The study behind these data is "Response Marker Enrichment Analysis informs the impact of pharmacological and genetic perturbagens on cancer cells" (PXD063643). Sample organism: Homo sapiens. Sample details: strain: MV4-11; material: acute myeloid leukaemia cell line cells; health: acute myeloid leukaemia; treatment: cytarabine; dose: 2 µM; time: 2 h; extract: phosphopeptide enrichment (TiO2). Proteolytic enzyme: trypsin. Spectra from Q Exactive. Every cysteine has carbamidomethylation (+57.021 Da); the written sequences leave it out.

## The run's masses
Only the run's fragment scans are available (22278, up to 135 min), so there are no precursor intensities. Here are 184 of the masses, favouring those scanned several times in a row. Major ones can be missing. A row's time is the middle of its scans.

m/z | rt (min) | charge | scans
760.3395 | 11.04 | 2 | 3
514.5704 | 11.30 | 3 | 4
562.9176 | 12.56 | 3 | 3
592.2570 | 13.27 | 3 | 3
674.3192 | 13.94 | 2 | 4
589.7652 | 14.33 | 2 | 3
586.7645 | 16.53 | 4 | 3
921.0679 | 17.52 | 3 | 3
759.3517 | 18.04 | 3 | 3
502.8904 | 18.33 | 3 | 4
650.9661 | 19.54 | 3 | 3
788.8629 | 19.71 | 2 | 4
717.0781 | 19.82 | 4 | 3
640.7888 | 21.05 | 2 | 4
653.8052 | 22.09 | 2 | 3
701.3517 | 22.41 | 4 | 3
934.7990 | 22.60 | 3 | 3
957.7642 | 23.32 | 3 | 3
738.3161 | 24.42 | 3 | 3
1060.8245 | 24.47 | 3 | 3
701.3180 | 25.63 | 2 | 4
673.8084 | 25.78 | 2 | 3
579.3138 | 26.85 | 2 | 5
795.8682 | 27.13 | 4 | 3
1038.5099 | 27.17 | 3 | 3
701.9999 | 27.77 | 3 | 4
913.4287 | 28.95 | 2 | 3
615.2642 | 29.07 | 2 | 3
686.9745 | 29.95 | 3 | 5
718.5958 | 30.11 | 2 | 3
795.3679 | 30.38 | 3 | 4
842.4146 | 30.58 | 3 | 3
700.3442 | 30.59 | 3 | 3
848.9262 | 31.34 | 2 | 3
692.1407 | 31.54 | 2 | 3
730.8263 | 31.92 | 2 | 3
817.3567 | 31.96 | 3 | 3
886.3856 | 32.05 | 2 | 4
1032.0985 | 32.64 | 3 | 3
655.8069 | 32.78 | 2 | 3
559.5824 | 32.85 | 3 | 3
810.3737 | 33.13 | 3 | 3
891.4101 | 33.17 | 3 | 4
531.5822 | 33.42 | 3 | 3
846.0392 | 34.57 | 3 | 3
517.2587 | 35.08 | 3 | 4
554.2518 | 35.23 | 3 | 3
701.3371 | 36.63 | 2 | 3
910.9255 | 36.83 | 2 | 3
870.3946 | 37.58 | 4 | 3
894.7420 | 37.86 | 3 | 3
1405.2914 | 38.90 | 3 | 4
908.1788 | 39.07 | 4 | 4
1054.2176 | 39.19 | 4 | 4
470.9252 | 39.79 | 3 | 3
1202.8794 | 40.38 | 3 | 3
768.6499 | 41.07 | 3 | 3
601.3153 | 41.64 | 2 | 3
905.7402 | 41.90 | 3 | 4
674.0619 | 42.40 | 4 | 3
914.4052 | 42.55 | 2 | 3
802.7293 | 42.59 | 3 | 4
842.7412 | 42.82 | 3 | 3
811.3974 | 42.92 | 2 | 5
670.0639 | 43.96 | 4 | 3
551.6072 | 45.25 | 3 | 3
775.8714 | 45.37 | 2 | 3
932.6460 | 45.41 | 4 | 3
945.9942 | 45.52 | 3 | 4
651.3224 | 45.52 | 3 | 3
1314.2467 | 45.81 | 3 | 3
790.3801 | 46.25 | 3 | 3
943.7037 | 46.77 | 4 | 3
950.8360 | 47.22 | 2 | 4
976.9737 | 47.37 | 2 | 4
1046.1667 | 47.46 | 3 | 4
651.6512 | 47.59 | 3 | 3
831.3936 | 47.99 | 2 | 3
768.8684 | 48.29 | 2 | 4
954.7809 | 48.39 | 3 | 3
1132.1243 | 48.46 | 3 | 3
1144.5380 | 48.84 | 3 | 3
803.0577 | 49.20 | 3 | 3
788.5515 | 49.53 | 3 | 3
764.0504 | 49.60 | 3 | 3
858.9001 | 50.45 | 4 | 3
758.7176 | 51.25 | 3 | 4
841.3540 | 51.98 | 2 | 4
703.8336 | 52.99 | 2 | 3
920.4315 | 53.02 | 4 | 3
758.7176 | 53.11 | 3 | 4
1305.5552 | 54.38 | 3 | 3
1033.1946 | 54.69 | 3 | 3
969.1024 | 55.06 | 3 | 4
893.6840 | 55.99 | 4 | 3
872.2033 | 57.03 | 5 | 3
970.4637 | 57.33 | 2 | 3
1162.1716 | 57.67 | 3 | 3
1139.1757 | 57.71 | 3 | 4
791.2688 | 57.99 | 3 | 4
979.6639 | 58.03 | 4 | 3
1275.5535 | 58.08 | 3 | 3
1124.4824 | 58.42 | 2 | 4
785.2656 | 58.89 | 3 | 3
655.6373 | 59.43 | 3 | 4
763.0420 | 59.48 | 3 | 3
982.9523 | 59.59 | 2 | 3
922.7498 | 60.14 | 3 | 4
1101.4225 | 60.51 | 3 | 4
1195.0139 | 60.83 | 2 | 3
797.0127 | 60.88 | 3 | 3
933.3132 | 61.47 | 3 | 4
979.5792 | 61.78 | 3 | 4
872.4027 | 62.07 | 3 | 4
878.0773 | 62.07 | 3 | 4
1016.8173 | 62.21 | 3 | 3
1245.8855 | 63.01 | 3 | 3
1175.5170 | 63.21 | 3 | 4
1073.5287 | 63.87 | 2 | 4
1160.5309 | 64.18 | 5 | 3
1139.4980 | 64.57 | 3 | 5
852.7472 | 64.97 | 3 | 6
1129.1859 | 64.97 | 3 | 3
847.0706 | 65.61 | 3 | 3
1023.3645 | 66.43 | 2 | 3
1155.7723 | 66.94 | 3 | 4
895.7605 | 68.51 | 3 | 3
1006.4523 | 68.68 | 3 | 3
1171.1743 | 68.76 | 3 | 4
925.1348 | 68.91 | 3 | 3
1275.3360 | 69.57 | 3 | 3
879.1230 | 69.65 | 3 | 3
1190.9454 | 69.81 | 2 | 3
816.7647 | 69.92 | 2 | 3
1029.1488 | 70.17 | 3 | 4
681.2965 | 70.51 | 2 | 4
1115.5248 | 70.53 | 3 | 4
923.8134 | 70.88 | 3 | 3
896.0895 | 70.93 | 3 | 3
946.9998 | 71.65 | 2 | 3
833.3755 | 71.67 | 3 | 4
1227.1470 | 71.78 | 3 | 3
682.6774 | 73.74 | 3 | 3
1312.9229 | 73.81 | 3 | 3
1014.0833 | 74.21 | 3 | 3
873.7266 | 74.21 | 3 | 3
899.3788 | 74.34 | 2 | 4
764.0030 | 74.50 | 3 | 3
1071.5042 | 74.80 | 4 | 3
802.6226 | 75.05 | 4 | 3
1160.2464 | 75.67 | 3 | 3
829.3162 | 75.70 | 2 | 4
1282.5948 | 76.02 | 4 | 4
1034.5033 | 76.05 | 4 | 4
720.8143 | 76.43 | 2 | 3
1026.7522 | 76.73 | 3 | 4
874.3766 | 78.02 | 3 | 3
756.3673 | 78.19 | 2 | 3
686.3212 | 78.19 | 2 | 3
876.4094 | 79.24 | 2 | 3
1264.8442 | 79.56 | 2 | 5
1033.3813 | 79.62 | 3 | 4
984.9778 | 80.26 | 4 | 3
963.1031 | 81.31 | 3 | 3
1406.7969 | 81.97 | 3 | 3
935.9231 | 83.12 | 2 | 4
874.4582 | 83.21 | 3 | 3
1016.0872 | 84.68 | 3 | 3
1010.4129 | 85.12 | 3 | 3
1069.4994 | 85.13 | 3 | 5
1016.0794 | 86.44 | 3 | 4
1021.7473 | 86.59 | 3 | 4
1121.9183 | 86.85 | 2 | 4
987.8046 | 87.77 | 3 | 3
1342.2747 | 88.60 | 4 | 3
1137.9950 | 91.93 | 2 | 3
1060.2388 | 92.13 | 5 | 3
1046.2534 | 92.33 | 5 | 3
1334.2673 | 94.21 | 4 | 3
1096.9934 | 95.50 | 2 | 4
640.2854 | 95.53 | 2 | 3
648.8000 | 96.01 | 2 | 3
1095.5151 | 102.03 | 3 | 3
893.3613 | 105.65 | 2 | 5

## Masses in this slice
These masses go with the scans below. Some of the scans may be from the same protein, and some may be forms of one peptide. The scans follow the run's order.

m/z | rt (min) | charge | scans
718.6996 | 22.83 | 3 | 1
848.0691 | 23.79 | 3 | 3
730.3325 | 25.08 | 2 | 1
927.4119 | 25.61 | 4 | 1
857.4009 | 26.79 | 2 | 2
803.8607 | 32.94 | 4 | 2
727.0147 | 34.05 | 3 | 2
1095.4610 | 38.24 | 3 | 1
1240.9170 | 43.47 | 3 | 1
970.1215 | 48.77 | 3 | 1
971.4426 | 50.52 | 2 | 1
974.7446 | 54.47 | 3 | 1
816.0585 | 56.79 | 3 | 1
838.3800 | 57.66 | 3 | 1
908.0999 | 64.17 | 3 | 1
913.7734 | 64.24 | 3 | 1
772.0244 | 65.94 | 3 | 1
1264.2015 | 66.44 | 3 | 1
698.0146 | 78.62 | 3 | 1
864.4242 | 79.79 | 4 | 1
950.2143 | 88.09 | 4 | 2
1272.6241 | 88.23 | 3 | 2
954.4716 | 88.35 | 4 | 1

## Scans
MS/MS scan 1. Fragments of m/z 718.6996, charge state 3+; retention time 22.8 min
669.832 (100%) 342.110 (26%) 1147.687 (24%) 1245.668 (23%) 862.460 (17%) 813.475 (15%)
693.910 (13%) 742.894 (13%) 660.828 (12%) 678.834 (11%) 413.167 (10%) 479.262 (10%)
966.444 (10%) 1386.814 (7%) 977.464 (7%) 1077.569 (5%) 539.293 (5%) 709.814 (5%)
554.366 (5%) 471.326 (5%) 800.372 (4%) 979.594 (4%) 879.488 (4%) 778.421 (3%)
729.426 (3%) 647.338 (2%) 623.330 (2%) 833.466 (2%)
Assigned peaks: 471.326 [y4+] | 1077.569 [y9+] | 539.293 [y9++] | 1245.668 [y11+ +PA] | 623.330 [y11++] | 742.894 [y14++ +PAA] | 778.421 [y15++ +A] | 862.460 [y17++ +PA] | 554.366 [y5-H3PO4+] | 979.594 [y9-H3PO4+] | 1147.687 [y11-H3PO4+] | 1386.814 [y14-H3PO4+] | 693.910 [y14-H3PO4++] | 729.426 [y15-H3PO4++] | 813.475 [y17-H3PO4++] | 413.167 [b4-H2O+] | 479.262 [int. PAAPAA]
Likeliest peptide: (+42.01)-SETAPAAPAAPAPAEKT(+79.97)PVKK (prob. 0.90)
Source protein: Histone H1.4 (H1-4, P10412)

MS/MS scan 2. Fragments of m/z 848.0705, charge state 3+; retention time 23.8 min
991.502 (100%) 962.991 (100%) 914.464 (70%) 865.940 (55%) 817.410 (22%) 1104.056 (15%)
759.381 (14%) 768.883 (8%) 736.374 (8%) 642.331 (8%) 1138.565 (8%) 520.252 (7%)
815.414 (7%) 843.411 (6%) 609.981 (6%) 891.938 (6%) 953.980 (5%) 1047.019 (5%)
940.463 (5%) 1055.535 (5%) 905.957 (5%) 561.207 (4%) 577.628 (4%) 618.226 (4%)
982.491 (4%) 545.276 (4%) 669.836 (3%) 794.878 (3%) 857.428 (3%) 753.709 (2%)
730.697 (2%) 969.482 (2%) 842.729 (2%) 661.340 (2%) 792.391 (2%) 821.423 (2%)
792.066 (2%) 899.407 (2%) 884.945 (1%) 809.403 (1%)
Assigned peaks: none
Likeliest peptide: no peptide assigned

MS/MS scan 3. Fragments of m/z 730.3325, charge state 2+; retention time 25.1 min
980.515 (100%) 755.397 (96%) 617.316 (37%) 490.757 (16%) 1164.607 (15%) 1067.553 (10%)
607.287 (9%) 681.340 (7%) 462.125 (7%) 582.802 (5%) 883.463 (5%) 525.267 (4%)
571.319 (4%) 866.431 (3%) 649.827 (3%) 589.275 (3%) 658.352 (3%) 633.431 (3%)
Assigned peaks: 571.319 [y5+] | 658.352 [y6+ +S] | 755.397 [y7+ +P] | 883.463 [y8+ +Q] | 980.515 [y9+ +P] | 490.757 [y9++] | 1067.553 [y10+ +S] | 1164.607 [y11+ +P] | 582.802 [y11++] | 866.431 [y8-NH3+] | 525.267 [y10-H2O++] | 617.316 [y12-H3PO4++] | 607.287 [b7-H3PO4+] | 681.340 [precursor-H3PO4++]
Likeliest peptide: AGS(+79.97)PSPQPSGELPR (prob. 0.99)
Source protein: Rho GTPase-activating protein 45 (ARHGAP45, Q92619)

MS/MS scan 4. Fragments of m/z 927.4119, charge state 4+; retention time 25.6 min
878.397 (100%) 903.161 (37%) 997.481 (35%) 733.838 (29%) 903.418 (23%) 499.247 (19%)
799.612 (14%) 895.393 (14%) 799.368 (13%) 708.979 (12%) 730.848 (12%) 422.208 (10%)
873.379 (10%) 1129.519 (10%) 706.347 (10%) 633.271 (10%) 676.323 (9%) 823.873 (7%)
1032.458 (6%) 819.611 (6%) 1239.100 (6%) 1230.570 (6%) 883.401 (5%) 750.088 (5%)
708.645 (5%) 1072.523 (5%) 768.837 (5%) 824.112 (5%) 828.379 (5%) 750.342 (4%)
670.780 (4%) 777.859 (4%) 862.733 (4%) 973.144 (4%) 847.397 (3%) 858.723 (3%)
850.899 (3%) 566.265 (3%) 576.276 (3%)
Assigned peaks: 706.347 [y8+] | 422.208 [y9++ +H] | 997.481 [y11+ +PG] | 499.247 [y11++] | 730.848 [y16++] | 708.645 [y22+++] | 670.780 [b12++] | 883.401 [y10-NH3+] | 576.276 [y13-H2O++] | 633.271 [b11-H2O++] | 708.979 [y22+++ 13C]
Likeliest peptide: IWDPT(+79.97)PSHTPAGAATPGRGDT(+79.97)PGHATPGHGGATSSAR (prob. 0.10); IWDPT(+79.97)PSHT(+79.97)PAGAATPGRGDTPGHATPGHGGATSSAR (prob. 0.05); IWDPTPSHT(+79.97)PAGAATPGRGDT(+79.97)PGHATPGHGGATSSAR (prob. 0.05); IWDPT(+79.97)PSHTPAGAAT(+79.97)PGRGDTPGHATPGHGGATSSAR (prob. 0.05)
Too few site-determining ions to place the modification firmly.
Source protein: Splicing factor 3B subunit 1 (SF3B1, O75533), if the peptide is right

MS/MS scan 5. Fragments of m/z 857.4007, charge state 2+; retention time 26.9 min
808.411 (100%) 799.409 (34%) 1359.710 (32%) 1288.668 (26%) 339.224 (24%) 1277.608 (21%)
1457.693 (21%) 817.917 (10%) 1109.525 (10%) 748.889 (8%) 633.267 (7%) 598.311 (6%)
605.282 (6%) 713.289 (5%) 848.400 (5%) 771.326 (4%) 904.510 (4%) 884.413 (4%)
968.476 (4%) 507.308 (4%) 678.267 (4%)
Assigned peaks: 771.326 [y8+] | 884.413 [y9+ +L] | 1109.525 [y11+ +PQ] | 1277.608 [y13+ +PA] | 605.282 [b5+] | 1457.693 [b14+] | 507.308 [b5-H3PO4+] | 1288.668 [b13-H3PO4+] | 1359.710 [b14-H3PO4+] | 748.889 [b15-H3PO4++] | 808.411 [precursor-H3PO4++] | 848.400 [precursor-H2O++]
Likeliest peptide: RLS(+79.97)PAPQLGPSSDAHT (prob. 0.90)
Source protein: SUN domain-containing protein 2 (SUN2, Q9UH99)

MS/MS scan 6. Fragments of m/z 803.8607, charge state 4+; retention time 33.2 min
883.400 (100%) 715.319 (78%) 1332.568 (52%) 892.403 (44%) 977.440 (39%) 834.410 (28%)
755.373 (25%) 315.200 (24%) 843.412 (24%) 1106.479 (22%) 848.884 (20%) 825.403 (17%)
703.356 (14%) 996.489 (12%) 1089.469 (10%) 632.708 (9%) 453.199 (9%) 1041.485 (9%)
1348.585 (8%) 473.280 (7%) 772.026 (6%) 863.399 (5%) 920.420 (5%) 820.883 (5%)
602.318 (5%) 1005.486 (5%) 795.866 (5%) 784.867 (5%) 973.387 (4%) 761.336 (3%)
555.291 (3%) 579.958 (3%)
Assigned peaks: 315.200 [y3+ +PAK] | 473.280 [y5+ +GT] | 602.318 [y6+ +E] | 703.356 [y7+ +T] | 863.399 [y8+ +C] | 920.420 [y9+ +G] | 977.440 [y10+ +G] | 1106.479 [y11+ +E] | 1332.568 [y13+ +PE] | 715.319 [y14++ +P] | 784.867 [b14++] | 848.884 [b16++ +AG] | 892.403 [b17++ +S] | 1089.469 [y11-NH3+] | 843.412 [b17-H3PO4++] | 883.400 [b17-H2O++] | 453.199 [int. PPEE]
Likeliest peptide: KS(+79.97)SFNVSDVARPEAAGSPPEEGGCTEGTPAK (prob. 0.30); KSS(+79.97)FNVSDVARPEAAGSPPEEGGCTEGTPAK (prob. 0.30); KSSFNVS(+79.97)DVARPEAAGSPPEEGGCTEGTPAK (prob. 0.30)
Too few site-determining ions to place the modification firmly.
Source protein: Rho GTPase-activating protein 45 (ARHGAP45, Q92619)

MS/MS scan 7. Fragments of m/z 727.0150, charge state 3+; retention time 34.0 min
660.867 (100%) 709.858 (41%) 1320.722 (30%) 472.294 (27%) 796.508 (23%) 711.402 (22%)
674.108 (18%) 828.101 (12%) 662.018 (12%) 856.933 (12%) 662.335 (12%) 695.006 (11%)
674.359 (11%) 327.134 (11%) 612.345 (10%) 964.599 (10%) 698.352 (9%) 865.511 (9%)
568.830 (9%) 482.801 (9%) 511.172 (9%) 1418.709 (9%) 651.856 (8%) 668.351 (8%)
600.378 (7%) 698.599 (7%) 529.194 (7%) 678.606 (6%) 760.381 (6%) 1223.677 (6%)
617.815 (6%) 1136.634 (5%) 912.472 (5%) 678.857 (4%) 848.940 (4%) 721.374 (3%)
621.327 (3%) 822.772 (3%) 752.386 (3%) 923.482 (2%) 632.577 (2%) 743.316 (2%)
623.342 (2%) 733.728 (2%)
Assigned peaks: 472.294 [y4+] | 600.378 [y5+ +K] | 796.508 [y7+ +PV] | 617.815 [y11++] | 1418.709 [y13+ +PS] | 709.858 [y13++] | 760.381 [y14++ +T] | 964.599 [y9-H3PO4+] | 482.801 [y9-H3PO4++] | 568.830 [y11-H3PO4++] | 1223.677 [y12-H3PO4+] | 612.345 [y12-H3PO4++] | 1320.722 [y13-H3PO4+] | 660.867 [y13-H3PO4++] | 912.472 [y18-H3PO4++] | 327.134 [b3-H2O+] | 529.194 [b5-H2O+] | 743.316 [b7-H2O+]
Likeliest peptide: EQSSDLTPSGDVS(+79.97)PVKPLSR (prob. 0.99)
Source protein: Microprocessor complex subunit DGCR8 (DGCR8, Q8WYQ5)

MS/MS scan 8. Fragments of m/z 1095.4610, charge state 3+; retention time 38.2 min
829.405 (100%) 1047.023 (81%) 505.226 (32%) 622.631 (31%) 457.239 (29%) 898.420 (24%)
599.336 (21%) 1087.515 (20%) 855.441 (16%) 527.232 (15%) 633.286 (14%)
Assigned peaks: 505.226 [y4+] | 633.286 [y5+ +Q] | 829.405 [y7+ +PV] | 898.420 [y8-H3PO4+]
Likeliest peptide: EGETQGVAFEHESPADFQNSQS(+79.97)PVQDQDK (prob. 0.55)
Source protein: RNA-binding protein 6 (RBM6, P78332), if the peptide is right

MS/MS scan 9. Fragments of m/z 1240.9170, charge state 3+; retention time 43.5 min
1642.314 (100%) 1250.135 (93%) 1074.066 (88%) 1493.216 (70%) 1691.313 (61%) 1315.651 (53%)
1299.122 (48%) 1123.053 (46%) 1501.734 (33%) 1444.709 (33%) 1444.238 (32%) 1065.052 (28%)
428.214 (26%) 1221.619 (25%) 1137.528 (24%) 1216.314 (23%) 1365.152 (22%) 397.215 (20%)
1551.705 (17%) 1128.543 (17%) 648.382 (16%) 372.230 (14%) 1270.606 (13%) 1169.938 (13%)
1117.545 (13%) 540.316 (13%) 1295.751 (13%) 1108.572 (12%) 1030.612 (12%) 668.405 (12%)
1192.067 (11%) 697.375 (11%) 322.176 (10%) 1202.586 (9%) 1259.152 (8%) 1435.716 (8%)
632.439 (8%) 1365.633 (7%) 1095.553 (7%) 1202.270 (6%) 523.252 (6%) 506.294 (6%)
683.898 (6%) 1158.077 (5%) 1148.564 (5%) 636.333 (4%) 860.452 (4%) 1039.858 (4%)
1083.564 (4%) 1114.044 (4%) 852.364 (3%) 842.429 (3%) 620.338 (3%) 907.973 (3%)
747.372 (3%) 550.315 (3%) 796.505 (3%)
Assigned peaks: 372.230 [y3+ +PQK] | 540.316 [y5+ +PA] | 668.405 [y6+ +K] | 796.505 [y7+ +K] | 1030.612 [y9+ +PH] | 697.375 [y12++ +PVS(+79.97)] | 1123.053 [y20++] | 1083.564 [b11+] | 550.315 [y10-H3PO4++] | 1295.751 [y12-H3PO4+] | 648.382 [y12-H3PO4++] | 683.898 [y13-H3PO4++] | 1074.066 [y20-H3PO4++] | 1114.044 [y20-H2O++] | 1270.606 [y23-H3PO4++] | 1299.122 [y24-H3PO4++] | 1493.216 [y28-H3PO4++] | 1691.313 [y32-H3PO4++] | 322.176 [b3-NH3+] | 506.294 [b5-NH3+] | 620.338 [b6-H2O+] | 523.252 [int. PPAQE]
Likeliest peptide: QLPALDGSLMGPES(+79.97)PPAQEEEAPVS(+79.97)PHKKPAPQK (prob. 0.80); QLPALDGS(+79.97)LMGPESPPAQEEEAPVS(+79.97)PHKKPAPQK (prob. 0.05)
Too few site-determining ions to place the modification firmly.
Source protein: Protein KRI1 homolog (KRI1, Q8N9T8)

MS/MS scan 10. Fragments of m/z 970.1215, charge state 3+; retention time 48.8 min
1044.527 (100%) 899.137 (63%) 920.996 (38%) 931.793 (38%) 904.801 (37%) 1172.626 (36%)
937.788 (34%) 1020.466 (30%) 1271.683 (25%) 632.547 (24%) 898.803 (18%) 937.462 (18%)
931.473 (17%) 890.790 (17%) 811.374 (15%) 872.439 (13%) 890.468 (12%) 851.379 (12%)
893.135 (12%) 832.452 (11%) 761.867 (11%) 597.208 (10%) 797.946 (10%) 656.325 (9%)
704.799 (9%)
Assigned peaks: 1044.527 [y9+] | 1172.626 [y10+ +K] | 1271.683 [y11+ +V] | 797.946 [y14++ +PLL] | 597.208 [b5+] | 872.439 [y15-H2O++] | 851.379 [b8-H3PO4+] | 937.462 [precursor-H3PO4+++] | 937.788 [precursor-H3PO4+++ 13C]
Likeliest peptide: RTGS(+79.97)DHTNPTS(+79.97)PLLVKPSDLLEENK (prob. 0.25); RT(+79.97)GSDHTNPTS(+79.97)PLLVKPSDLLEENK (prob. 0.20); RTGSDHT(+79.97)NPTS(+79.97)PLLVKPSDLLEENK (prob. 0.15); RTGS(+79.97)DHTNPT(+79.97)SPLLVKPSDLLEENK (prob. 0.10)
Too few site-determining ions to place the modification firmly.
Source protein: RalBP1-associated Eps domain-containing protein 1 (REPS1, Q96D71), if the peptide is right

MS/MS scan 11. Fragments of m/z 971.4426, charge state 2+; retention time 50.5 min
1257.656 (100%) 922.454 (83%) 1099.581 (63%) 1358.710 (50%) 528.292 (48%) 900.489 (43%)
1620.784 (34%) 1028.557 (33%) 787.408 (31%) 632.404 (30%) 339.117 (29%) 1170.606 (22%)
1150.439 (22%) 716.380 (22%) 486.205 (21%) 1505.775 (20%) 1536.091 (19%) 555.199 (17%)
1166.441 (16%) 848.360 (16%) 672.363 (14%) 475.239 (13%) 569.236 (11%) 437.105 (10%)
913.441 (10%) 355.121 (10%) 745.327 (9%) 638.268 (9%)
Assigned peaks: 528.292 [y4+] | 716.380 [y6+ +ST] | 787.408 [y7+ +A] | 900.489 [y8+ +L] | 1028.557 [y9+ +Q] | 1099.581 [y10+ +A] | 1170.606 [y11+ +A] | 1257.656 [y12+ +S] | 1358.710 [y13+ +T] | 1505.775 [y14+ +F] | 1620.784 [y15+ +D] | 437.105 [b4+] | 486.205 [b5-H3PO4+] | 745.327 [b8-H3PO4+] | 922.454 [precursor-H3PO4++]
Likeliest peptide: S(+79.97)PGDFTSAAQLASTPFHK (prob. 0.99)
Source protein: Mitotic checkpoint serine/threonine-protein kinase BUB1 (BUB1, O43683)

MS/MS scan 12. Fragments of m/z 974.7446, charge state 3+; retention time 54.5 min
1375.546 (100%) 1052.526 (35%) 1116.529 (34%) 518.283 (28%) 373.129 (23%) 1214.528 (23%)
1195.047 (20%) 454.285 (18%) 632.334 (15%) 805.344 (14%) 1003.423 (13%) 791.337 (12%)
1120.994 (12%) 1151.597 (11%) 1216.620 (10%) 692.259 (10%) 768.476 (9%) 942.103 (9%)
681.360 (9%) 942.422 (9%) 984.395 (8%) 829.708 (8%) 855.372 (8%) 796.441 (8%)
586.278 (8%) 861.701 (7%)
Assigned peaks: 518.283 [y4+] | 373.129 [b3+ +DQE] | 984.395 [b8+] | 1375.546 [b11+ +DFE] | 805.344 [b13++ +PH] | 1116.529 [y10-H3PO4+] | 942.103 [precursor-H3PO4+++]
Likeliest peptide: DQEPDVHYDFEPHVSANAWS(+79.97)PVM(+15.99)R (prob. 0.85); DQEPDVHYDFEPHVS(+79.97)ANAWSPVM(+15.99)R (prob. 0.05)
Too few site-determining ions to place the modification firmly.
Source protein: Rho GTPase-activating protein 45 (ARHGAP45, Q92619)

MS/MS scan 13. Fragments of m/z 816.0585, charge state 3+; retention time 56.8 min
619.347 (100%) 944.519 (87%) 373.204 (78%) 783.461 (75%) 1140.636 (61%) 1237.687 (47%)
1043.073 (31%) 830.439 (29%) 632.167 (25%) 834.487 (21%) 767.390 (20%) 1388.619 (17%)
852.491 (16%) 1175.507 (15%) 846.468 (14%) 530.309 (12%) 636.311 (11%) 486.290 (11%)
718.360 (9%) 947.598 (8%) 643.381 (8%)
Assigned peaks: 530.309 [y4+] | 643.381 [y5+ +L] | 944.519 [y8+ +ETA] | 1140.636 [y10+ +PV] | 1237.687 [y11+ +P] | 619.347 [y11++] | 767.390 [b8-H3PO4+]
Likeliest peptide: LSES(+79.97)PASLPSCPPVETALINQR (prob. 0.55); LSESPAS(+79.97)LPSCPPVETALINQR (prob. 0.15); LS(+79.97)ESPASLPSCPPVETALINQR (prob. 0.15)
Too few site-determining ions to place the modification firmly.
Source protein: Autophagy-related protein 2 homolog A (ATG2A, Q2TAZ0)

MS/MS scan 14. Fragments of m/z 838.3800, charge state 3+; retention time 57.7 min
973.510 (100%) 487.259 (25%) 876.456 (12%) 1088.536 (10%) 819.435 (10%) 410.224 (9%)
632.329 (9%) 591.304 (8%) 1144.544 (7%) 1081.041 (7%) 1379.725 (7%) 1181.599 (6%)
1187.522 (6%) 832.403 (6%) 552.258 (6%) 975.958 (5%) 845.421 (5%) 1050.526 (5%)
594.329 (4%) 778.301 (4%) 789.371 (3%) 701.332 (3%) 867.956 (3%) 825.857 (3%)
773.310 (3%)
Assigned peaks: 594.329 [y5+] | 819.435 [y8+ +PGA] | 410.224 [y8++] | 876.456 [y9+ +G] | 973.510 [y10+ +P] | 487.259 [y10++] | 1088.536 [y11+ +D]
Likeliest peptide: S(+79.97)WPLSISDSDSGLDPGPGAGDFKK (prob. 0.15); SWPLS(+79.97)ISDSDSGLDPGPGAGDFKK (prob. 0.10); SWPLSISDSDS(+79.97)GLDPGPGAGDFKK (prob. 0.10); SWPLSISDS(+79.97)DSGLDPGPGAGDFKK (prob. 0.10)
Too few site-determining ions to place the modification firmly.
Source protein: Rho GTPase-activating protein 45 (ARHGAP45, Q92619), if the peptide is right

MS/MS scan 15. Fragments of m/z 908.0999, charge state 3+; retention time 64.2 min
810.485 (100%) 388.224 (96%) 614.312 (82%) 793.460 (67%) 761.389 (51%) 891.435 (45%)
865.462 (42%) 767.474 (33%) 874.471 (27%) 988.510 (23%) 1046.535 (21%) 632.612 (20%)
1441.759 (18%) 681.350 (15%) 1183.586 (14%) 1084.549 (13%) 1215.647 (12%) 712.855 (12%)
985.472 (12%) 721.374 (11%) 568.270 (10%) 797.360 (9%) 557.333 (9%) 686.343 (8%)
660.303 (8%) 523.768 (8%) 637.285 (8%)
Assigned peaks: 388.224 [y4+] | 614.312 [y6+ +PE] | 761.389 [y7+ +F] | 874.471 [y8+ +L] | 988.510 [y9+ +N] | 1215.647 [y11+ +NL] | 1441.759 [y13+ +PE] | 721.374 [y13++] | 712.855 [y13-NH3++] | 1183.586 [b14-H3PO4+]
Likeliest peptide: VVGS(+79.97)MPTAGSAGSVPENLNLFPEPGSK (prob. 0.30); VVGSMPTAGSAGS(+79.97)VPENLNLFPEPGSK (prob. 0.20); VVGSMPTAGS(+79.97)AGSVPENLNLFPEPGSK (prob. 0.20); VVGSMPT(+79.97)AGSAGSVPENLNLFPEPGSK (prob. 0.15)
Too few site-determining ions to place the modification firmly.
Source protein: Stromal membrane-associated protein 2 (SMAP2, Q8WU79)

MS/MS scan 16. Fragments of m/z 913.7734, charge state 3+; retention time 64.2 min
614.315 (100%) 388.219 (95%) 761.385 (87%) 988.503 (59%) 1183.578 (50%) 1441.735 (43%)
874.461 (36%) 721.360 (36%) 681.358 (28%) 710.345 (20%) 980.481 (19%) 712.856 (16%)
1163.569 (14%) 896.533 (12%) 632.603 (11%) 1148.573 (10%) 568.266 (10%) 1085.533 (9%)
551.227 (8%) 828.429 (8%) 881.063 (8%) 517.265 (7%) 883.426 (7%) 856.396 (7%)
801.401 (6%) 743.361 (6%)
Assigned peaks: 388.219 [y4+] | 517.265 [y5+ +E] | 614.315 [y6+ +P] | 761.385 [y7+ +F] | 874.461 [y8+ +L] | 988.503 [y9+ +N] | 1441.735 [y13+] | 721.360 [y13++] | 743.361 [y7-H2O+] | 712.856 [y13-NH3++] | 681.358 [int. PENLNL]
Likeliest peptide: VVGS(+79.97)M(+15.99)PTAGSAGSVPENLNLFPEPGSK selected as M+1 (prob. 0.40); VVGSM(+15.99)PTAGS(+79.97)AGSVPENLNLFPEPGSK selected as M+1 (prob. 0.20); VVGSM(+15.99)PT(+79.97)AGSAGSVPENLNLFPEPGSK selected as M+1 (prob. 0.15); VVGSM(+15.99)PTAGSAGS(+79.97)VPENLNLFPEPGSK selected as M+1 (prob. 0.10)
Too few site-determining ions to place the modification firmly.
Source protein: Stromal membrane-associated protein 2 (SMAP2, Q8WU79)

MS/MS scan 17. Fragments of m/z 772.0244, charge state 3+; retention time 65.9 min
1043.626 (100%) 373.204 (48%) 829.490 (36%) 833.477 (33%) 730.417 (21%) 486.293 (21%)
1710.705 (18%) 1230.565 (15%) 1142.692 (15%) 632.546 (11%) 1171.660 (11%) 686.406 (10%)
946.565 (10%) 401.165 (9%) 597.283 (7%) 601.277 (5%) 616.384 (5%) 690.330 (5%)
Assigned peaks: 373.204 [y3+ +PEK] | 486.293 [y4+ +L] | 686.406 [y6+ +TV] | 833.477 [y7+ +F] | 946.565 [y8+ +L] | 1171.660 [y10+ +PQ]
Likeliest peptide: IEEAMDGSET(+79.97)PQLFTVLPEK (prob. 0.75); IEEAMDGS(+79.97)ETPQLFTVLPEK (prob. 0.15)
Too few site-determining ions to place the modification firmly.
Source protein: Splicing factor 3B subunit 2 (SF3B2, Q13435)

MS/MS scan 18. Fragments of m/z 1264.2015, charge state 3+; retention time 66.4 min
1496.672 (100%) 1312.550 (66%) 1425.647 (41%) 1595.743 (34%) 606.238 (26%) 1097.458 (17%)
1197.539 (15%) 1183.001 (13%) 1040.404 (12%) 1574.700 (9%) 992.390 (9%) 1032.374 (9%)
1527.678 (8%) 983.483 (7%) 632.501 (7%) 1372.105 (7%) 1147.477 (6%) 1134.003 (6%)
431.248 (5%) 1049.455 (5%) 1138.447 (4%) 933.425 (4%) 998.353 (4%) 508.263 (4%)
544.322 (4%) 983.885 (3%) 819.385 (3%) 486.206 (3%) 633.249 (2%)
Assigned peaks: 431.248 [y3+ +HFK] | 544.322 [y4+ +L] | 819.385 [y6+ +CD] | 933.425 [y7+ +N] | 1197.539 [y9+ +TY] | 1312.550 [y10+ +D] | 1425.647 [y11+ +I] | 1496.672 [y12+ +A] | 1595.743 [y13+ +V] | 606.238 [b5+] | 1147.477 [b20++] | 1183.001 [b21++ +A] | 508.263 [b5-H3PO4+] | 992.390 [b18-H3PO4++] | 1032.374 [b18-H2O++] | 1138.447 [b20-H2O++] | 1134.003 [b21-H3PO4++]
Likeliest peptide: GRS(+79.97)PQPPAEEDEDDFDDTLVAIDTYNCDLHFK selected as M+1 (prob. 0.90)
Source protein: Heterogeneous nuclear ribonucleoprotein U-like protein 1 (HNRNPUL1, Q9BUJ2)

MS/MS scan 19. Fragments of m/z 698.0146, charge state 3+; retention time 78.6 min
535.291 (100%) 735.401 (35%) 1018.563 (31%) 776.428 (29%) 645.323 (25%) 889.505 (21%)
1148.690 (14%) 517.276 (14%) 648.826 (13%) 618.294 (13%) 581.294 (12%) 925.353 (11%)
Assigned peaks: 535.291 [y5+] | 776.428 [y7+ +LQ] | 889.505 [y8+ +L] | 1018.563 [y9+ +E] | 735.401 [y14++] | 517.276 [y5-H2O+] | 645.323 [y6-H2O+] | 581.294 [int. PPGSLE]
Likeliest peptide: (+42.01)-AAASVT(+79.97)PPGSLELLQPGFSK (prob. 0.70); (+42.01)-AAAS(+79.97)VTPPGSLELLQPGFSK (prob. 0.20)
Too few site-determining ions to place the modification firmly.
Source protein: TNF receptor-associated factor 2 (TRAF2, Q12933)

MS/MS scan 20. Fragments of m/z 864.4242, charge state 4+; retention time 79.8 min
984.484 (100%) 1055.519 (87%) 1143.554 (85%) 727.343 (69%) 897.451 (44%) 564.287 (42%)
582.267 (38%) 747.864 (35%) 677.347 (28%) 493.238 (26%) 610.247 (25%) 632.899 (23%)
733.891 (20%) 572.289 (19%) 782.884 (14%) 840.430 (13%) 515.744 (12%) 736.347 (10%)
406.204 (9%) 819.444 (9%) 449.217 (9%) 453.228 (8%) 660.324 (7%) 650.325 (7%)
Assigned peaks: 493.238 [y4+] | 564.287 [y5+ +A] | 727.343 [y6+ +Y] | 840.430 [y7+ +L] | 897.451 [y8+ +G] | 984.484 [y9+ +S] | 1055.519 [y10+ +A] | 747.864 [y14++] | 453.228 [b4+] | 582.267 [b5+ +E] | 736.347 [b7+ +PG] | 782.884 [b14++] | 515.744 [b10-H3PO4++] | 1143.554 [b11-H3PO4+] | 572.289 [b11-H3PO4++] | 677.347 [b13-H3PO4++] | 733.891 [b14-H3PO4++]
Likeliest peptide: MHLAEPGPQS(+79.97)LPLLLGPEPNDLASGLYASVCK (prob. 0.90)
Source protein: Docking protein 3 (DOK3, Q7L591)

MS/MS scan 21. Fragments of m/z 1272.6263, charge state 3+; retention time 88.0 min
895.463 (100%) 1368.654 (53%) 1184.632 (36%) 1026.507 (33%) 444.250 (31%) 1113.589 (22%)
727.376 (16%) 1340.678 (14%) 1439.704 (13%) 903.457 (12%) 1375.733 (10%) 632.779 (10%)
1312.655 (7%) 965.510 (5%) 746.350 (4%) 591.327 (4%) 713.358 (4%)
Assigned peaks: 444.250 [y4+] | 727.376 [y7+ +PAD] | 895.463 [y9+ +PA] | 1026.507 [y10+ +M] | 1368.654 [y14+] | 1439.704 [y15+ +A] | 903.457 [b9+] | 1113.589 [b11+ +PL] | 1184.632 [b12+ +A] | 1340.678 [b14-H3PO4+]
Likeliest peptide: APPLPDSPQPLAS(+79.97)SPGPW(+15.99)GLEALAGGDLMPAPADPTAR selected as M+2 (prob. 0.55); APPLPDSPQPLAS(+79.97)SP(+15.99)GPWGLEALAGGDLMPAPADPTAR selected as M+2 (prob. 0.30)
Too few site-determining ions to place the modification firmly.
Source protein: F-BAR domain only protein 1 (FCHO1, O14526)

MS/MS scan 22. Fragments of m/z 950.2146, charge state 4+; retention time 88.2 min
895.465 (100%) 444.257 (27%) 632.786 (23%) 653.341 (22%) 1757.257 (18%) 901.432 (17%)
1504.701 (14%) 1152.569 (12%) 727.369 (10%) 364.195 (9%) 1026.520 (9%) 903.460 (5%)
Assigned peaks: 444.257 [y4+] | 727.369 [y7+ +PAD] | 364.195 [y7++] | 895.465 [y9+ +PA] | 1026.520 [y10+ +M] | 903.460 [b9+]
Likeliest peptide: APPLPDSPQPLASS(+79.97)PGPWGLEALAGGDLMPAPADPTAR (prob. 0.45); APPLPDSPQPLAS(+79.97)SPGPWGLEALAGGDLMPAPADPTAR (prob. 0.10)
Too few site-determining ions to place the modification firmly.
Source protein: F-BAR domain only protein 1 (FCHO1, O14526), if the peptide is right

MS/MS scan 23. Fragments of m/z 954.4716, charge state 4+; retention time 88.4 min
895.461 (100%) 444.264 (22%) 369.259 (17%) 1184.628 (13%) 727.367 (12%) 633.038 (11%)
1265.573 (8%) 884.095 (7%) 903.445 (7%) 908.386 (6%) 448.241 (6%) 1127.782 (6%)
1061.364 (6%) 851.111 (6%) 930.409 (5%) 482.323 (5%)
Assigned peaks: 444.264 [y4+] | 727.367 [y7+ +PAD] | 895.461 [y9+ +PA] | 448.241 [y9++] | 903.445 [b9+] | 1184.628 [b12+ +PLA]
Likeliest peptide: APPLPDSPQPLASS(+79.97)PGPWGLEALAGGDLM(+15.99)PAPADPTAR selected as M+1 (prob. 0.55); APPLPDSPQPLAS(+79.97)SPGPWGLEALAGGDLM(+15.99)PAPADPTAR selected as M+1 (prob. 0.05)
Too few site-determining ions to place the modification firmly.
Source protein: F-BAR domain only protein 1 (FCHO1, O14526), if the peptide is right

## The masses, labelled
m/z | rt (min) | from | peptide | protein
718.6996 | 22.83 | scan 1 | (+42.01)-SETAPAAPAAPAPAEKT(+79.97)PVKK | H1-4
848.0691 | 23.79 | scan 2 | unknown | -
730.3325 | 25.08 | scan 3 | AGS(+79.97)PSPQPSGELPR | ARHGAP45
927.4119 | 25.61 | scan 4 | IWDPT(+79.97)PSHTPAGAATPGRGDT(+79.97)PGHATPGHGGATSSAR (only a guess) | SF3B1, if the peptide is right
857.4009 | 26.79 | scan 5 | RLS(+79.97)PAPQLGPSSDAHT | SUN2
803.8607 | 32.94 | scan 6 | KS(+79.97)SFNVSDVARPEAAGSPPEEGGCTEGTPAK (site uncertain) | ARHGAP45
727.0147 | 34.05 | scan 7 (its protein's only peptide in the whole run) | EQSSDLTPSGDVS(+79.97)PVKPLSR | DGCR8 (rests on one peptide)
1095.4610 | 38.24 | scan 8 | EGETQGVAFEHESPADFQNSQS(+79.97)PVQDQDK (uncertain) | RBM6, if the peptide is right
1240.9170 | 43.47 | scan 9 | QLPALDGSLMGPES(+79.97)PPAQEEEAPVS(+79.97)PHKKPAPQK (site uncertain) | KRI1
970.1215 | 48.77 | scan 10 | RTGS(+79.97)DHTNPTS(+79.97)PLLVKPSDLLEENK (only a guess) | REPS1, if the peptide is right
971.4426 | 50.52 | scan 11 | S(+79.97)PGDFTSAAQLASTPFHK | BUB1
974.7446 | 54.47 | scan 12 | DQEPDVHYDFEPHVSANAWS(+79.97)PVM(+15.99)R (site uncertain) | ARHGAP45
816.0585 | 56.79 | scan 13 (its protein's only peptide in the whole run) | LSES(+79.97)PASLPSCPPVETALINQR (site uncertain) | ATG2A (rests on one peptide)
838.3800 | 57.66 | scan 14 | S(+79.97)WPLSISDSDSGLDPGPGAGDFKK (only a guess) | ARHGAP45, if the peptide is right
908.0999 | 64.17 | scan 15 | VVGS(+79.97)MPTAGSAGSVPENLNLFPEPGSK (site uncertain) | SMAP2
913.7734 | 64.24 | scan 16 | VVGS(+79.97)M(+15.99)PTAGSAGSVPENLNLFPEPGSK selected as M+1 (site uncertain) | SMAP2
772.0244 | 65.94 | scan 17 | IEEAMDGSET(+79.97)PQLFTVLPEK (site uncertain) | SF3B2
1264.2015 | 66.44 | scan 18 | GRS(+79.97)PQPPAEEDEDDFDDTLVAIDTYNCDLHFK selected as M+1 | HNRNPUL1
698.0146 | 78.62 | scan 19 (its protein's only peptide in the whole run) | (+42.01)-AAASVT(+79.97)PPGSLELLQPGFSK (site uncertain) | TRAF2 (rests on one peptide)
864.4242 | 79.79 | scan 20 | MHLAEPGPQS(+79.97)LPLLLGPEPNDLASGLYASVCK | DOK3
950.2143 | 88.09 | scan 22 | APPLPDSPQPLASS(+79.97)PGPWGLEALAGGDLMPAPADPTAR (only a guess) | FCHO1, if the peptide is right
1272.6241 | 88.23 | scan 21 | APPLPDSPQPLAS(+79.97)SPGPW(+15.99)GLEALAGGDLMPAPADPTAR selected as M+2 (site uncertain) | FCHO1
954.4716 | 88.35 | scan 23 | APPLPDSPQPLASS(+79.97)PGPWGLEALAGGDLM(+15.99)PAPADPTAR selected as M+1 (uncertain) | FCHO1, if the peptide is right

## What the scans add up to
- Scans 3, 6 and 12: 3 peptides of Rho GTPase-activating protein 45 (ARHGAP45, Q92619). These scans cover residues 21-34, 550-573 and 576-606 of its 1136 residues. Scan 14 may belong here too.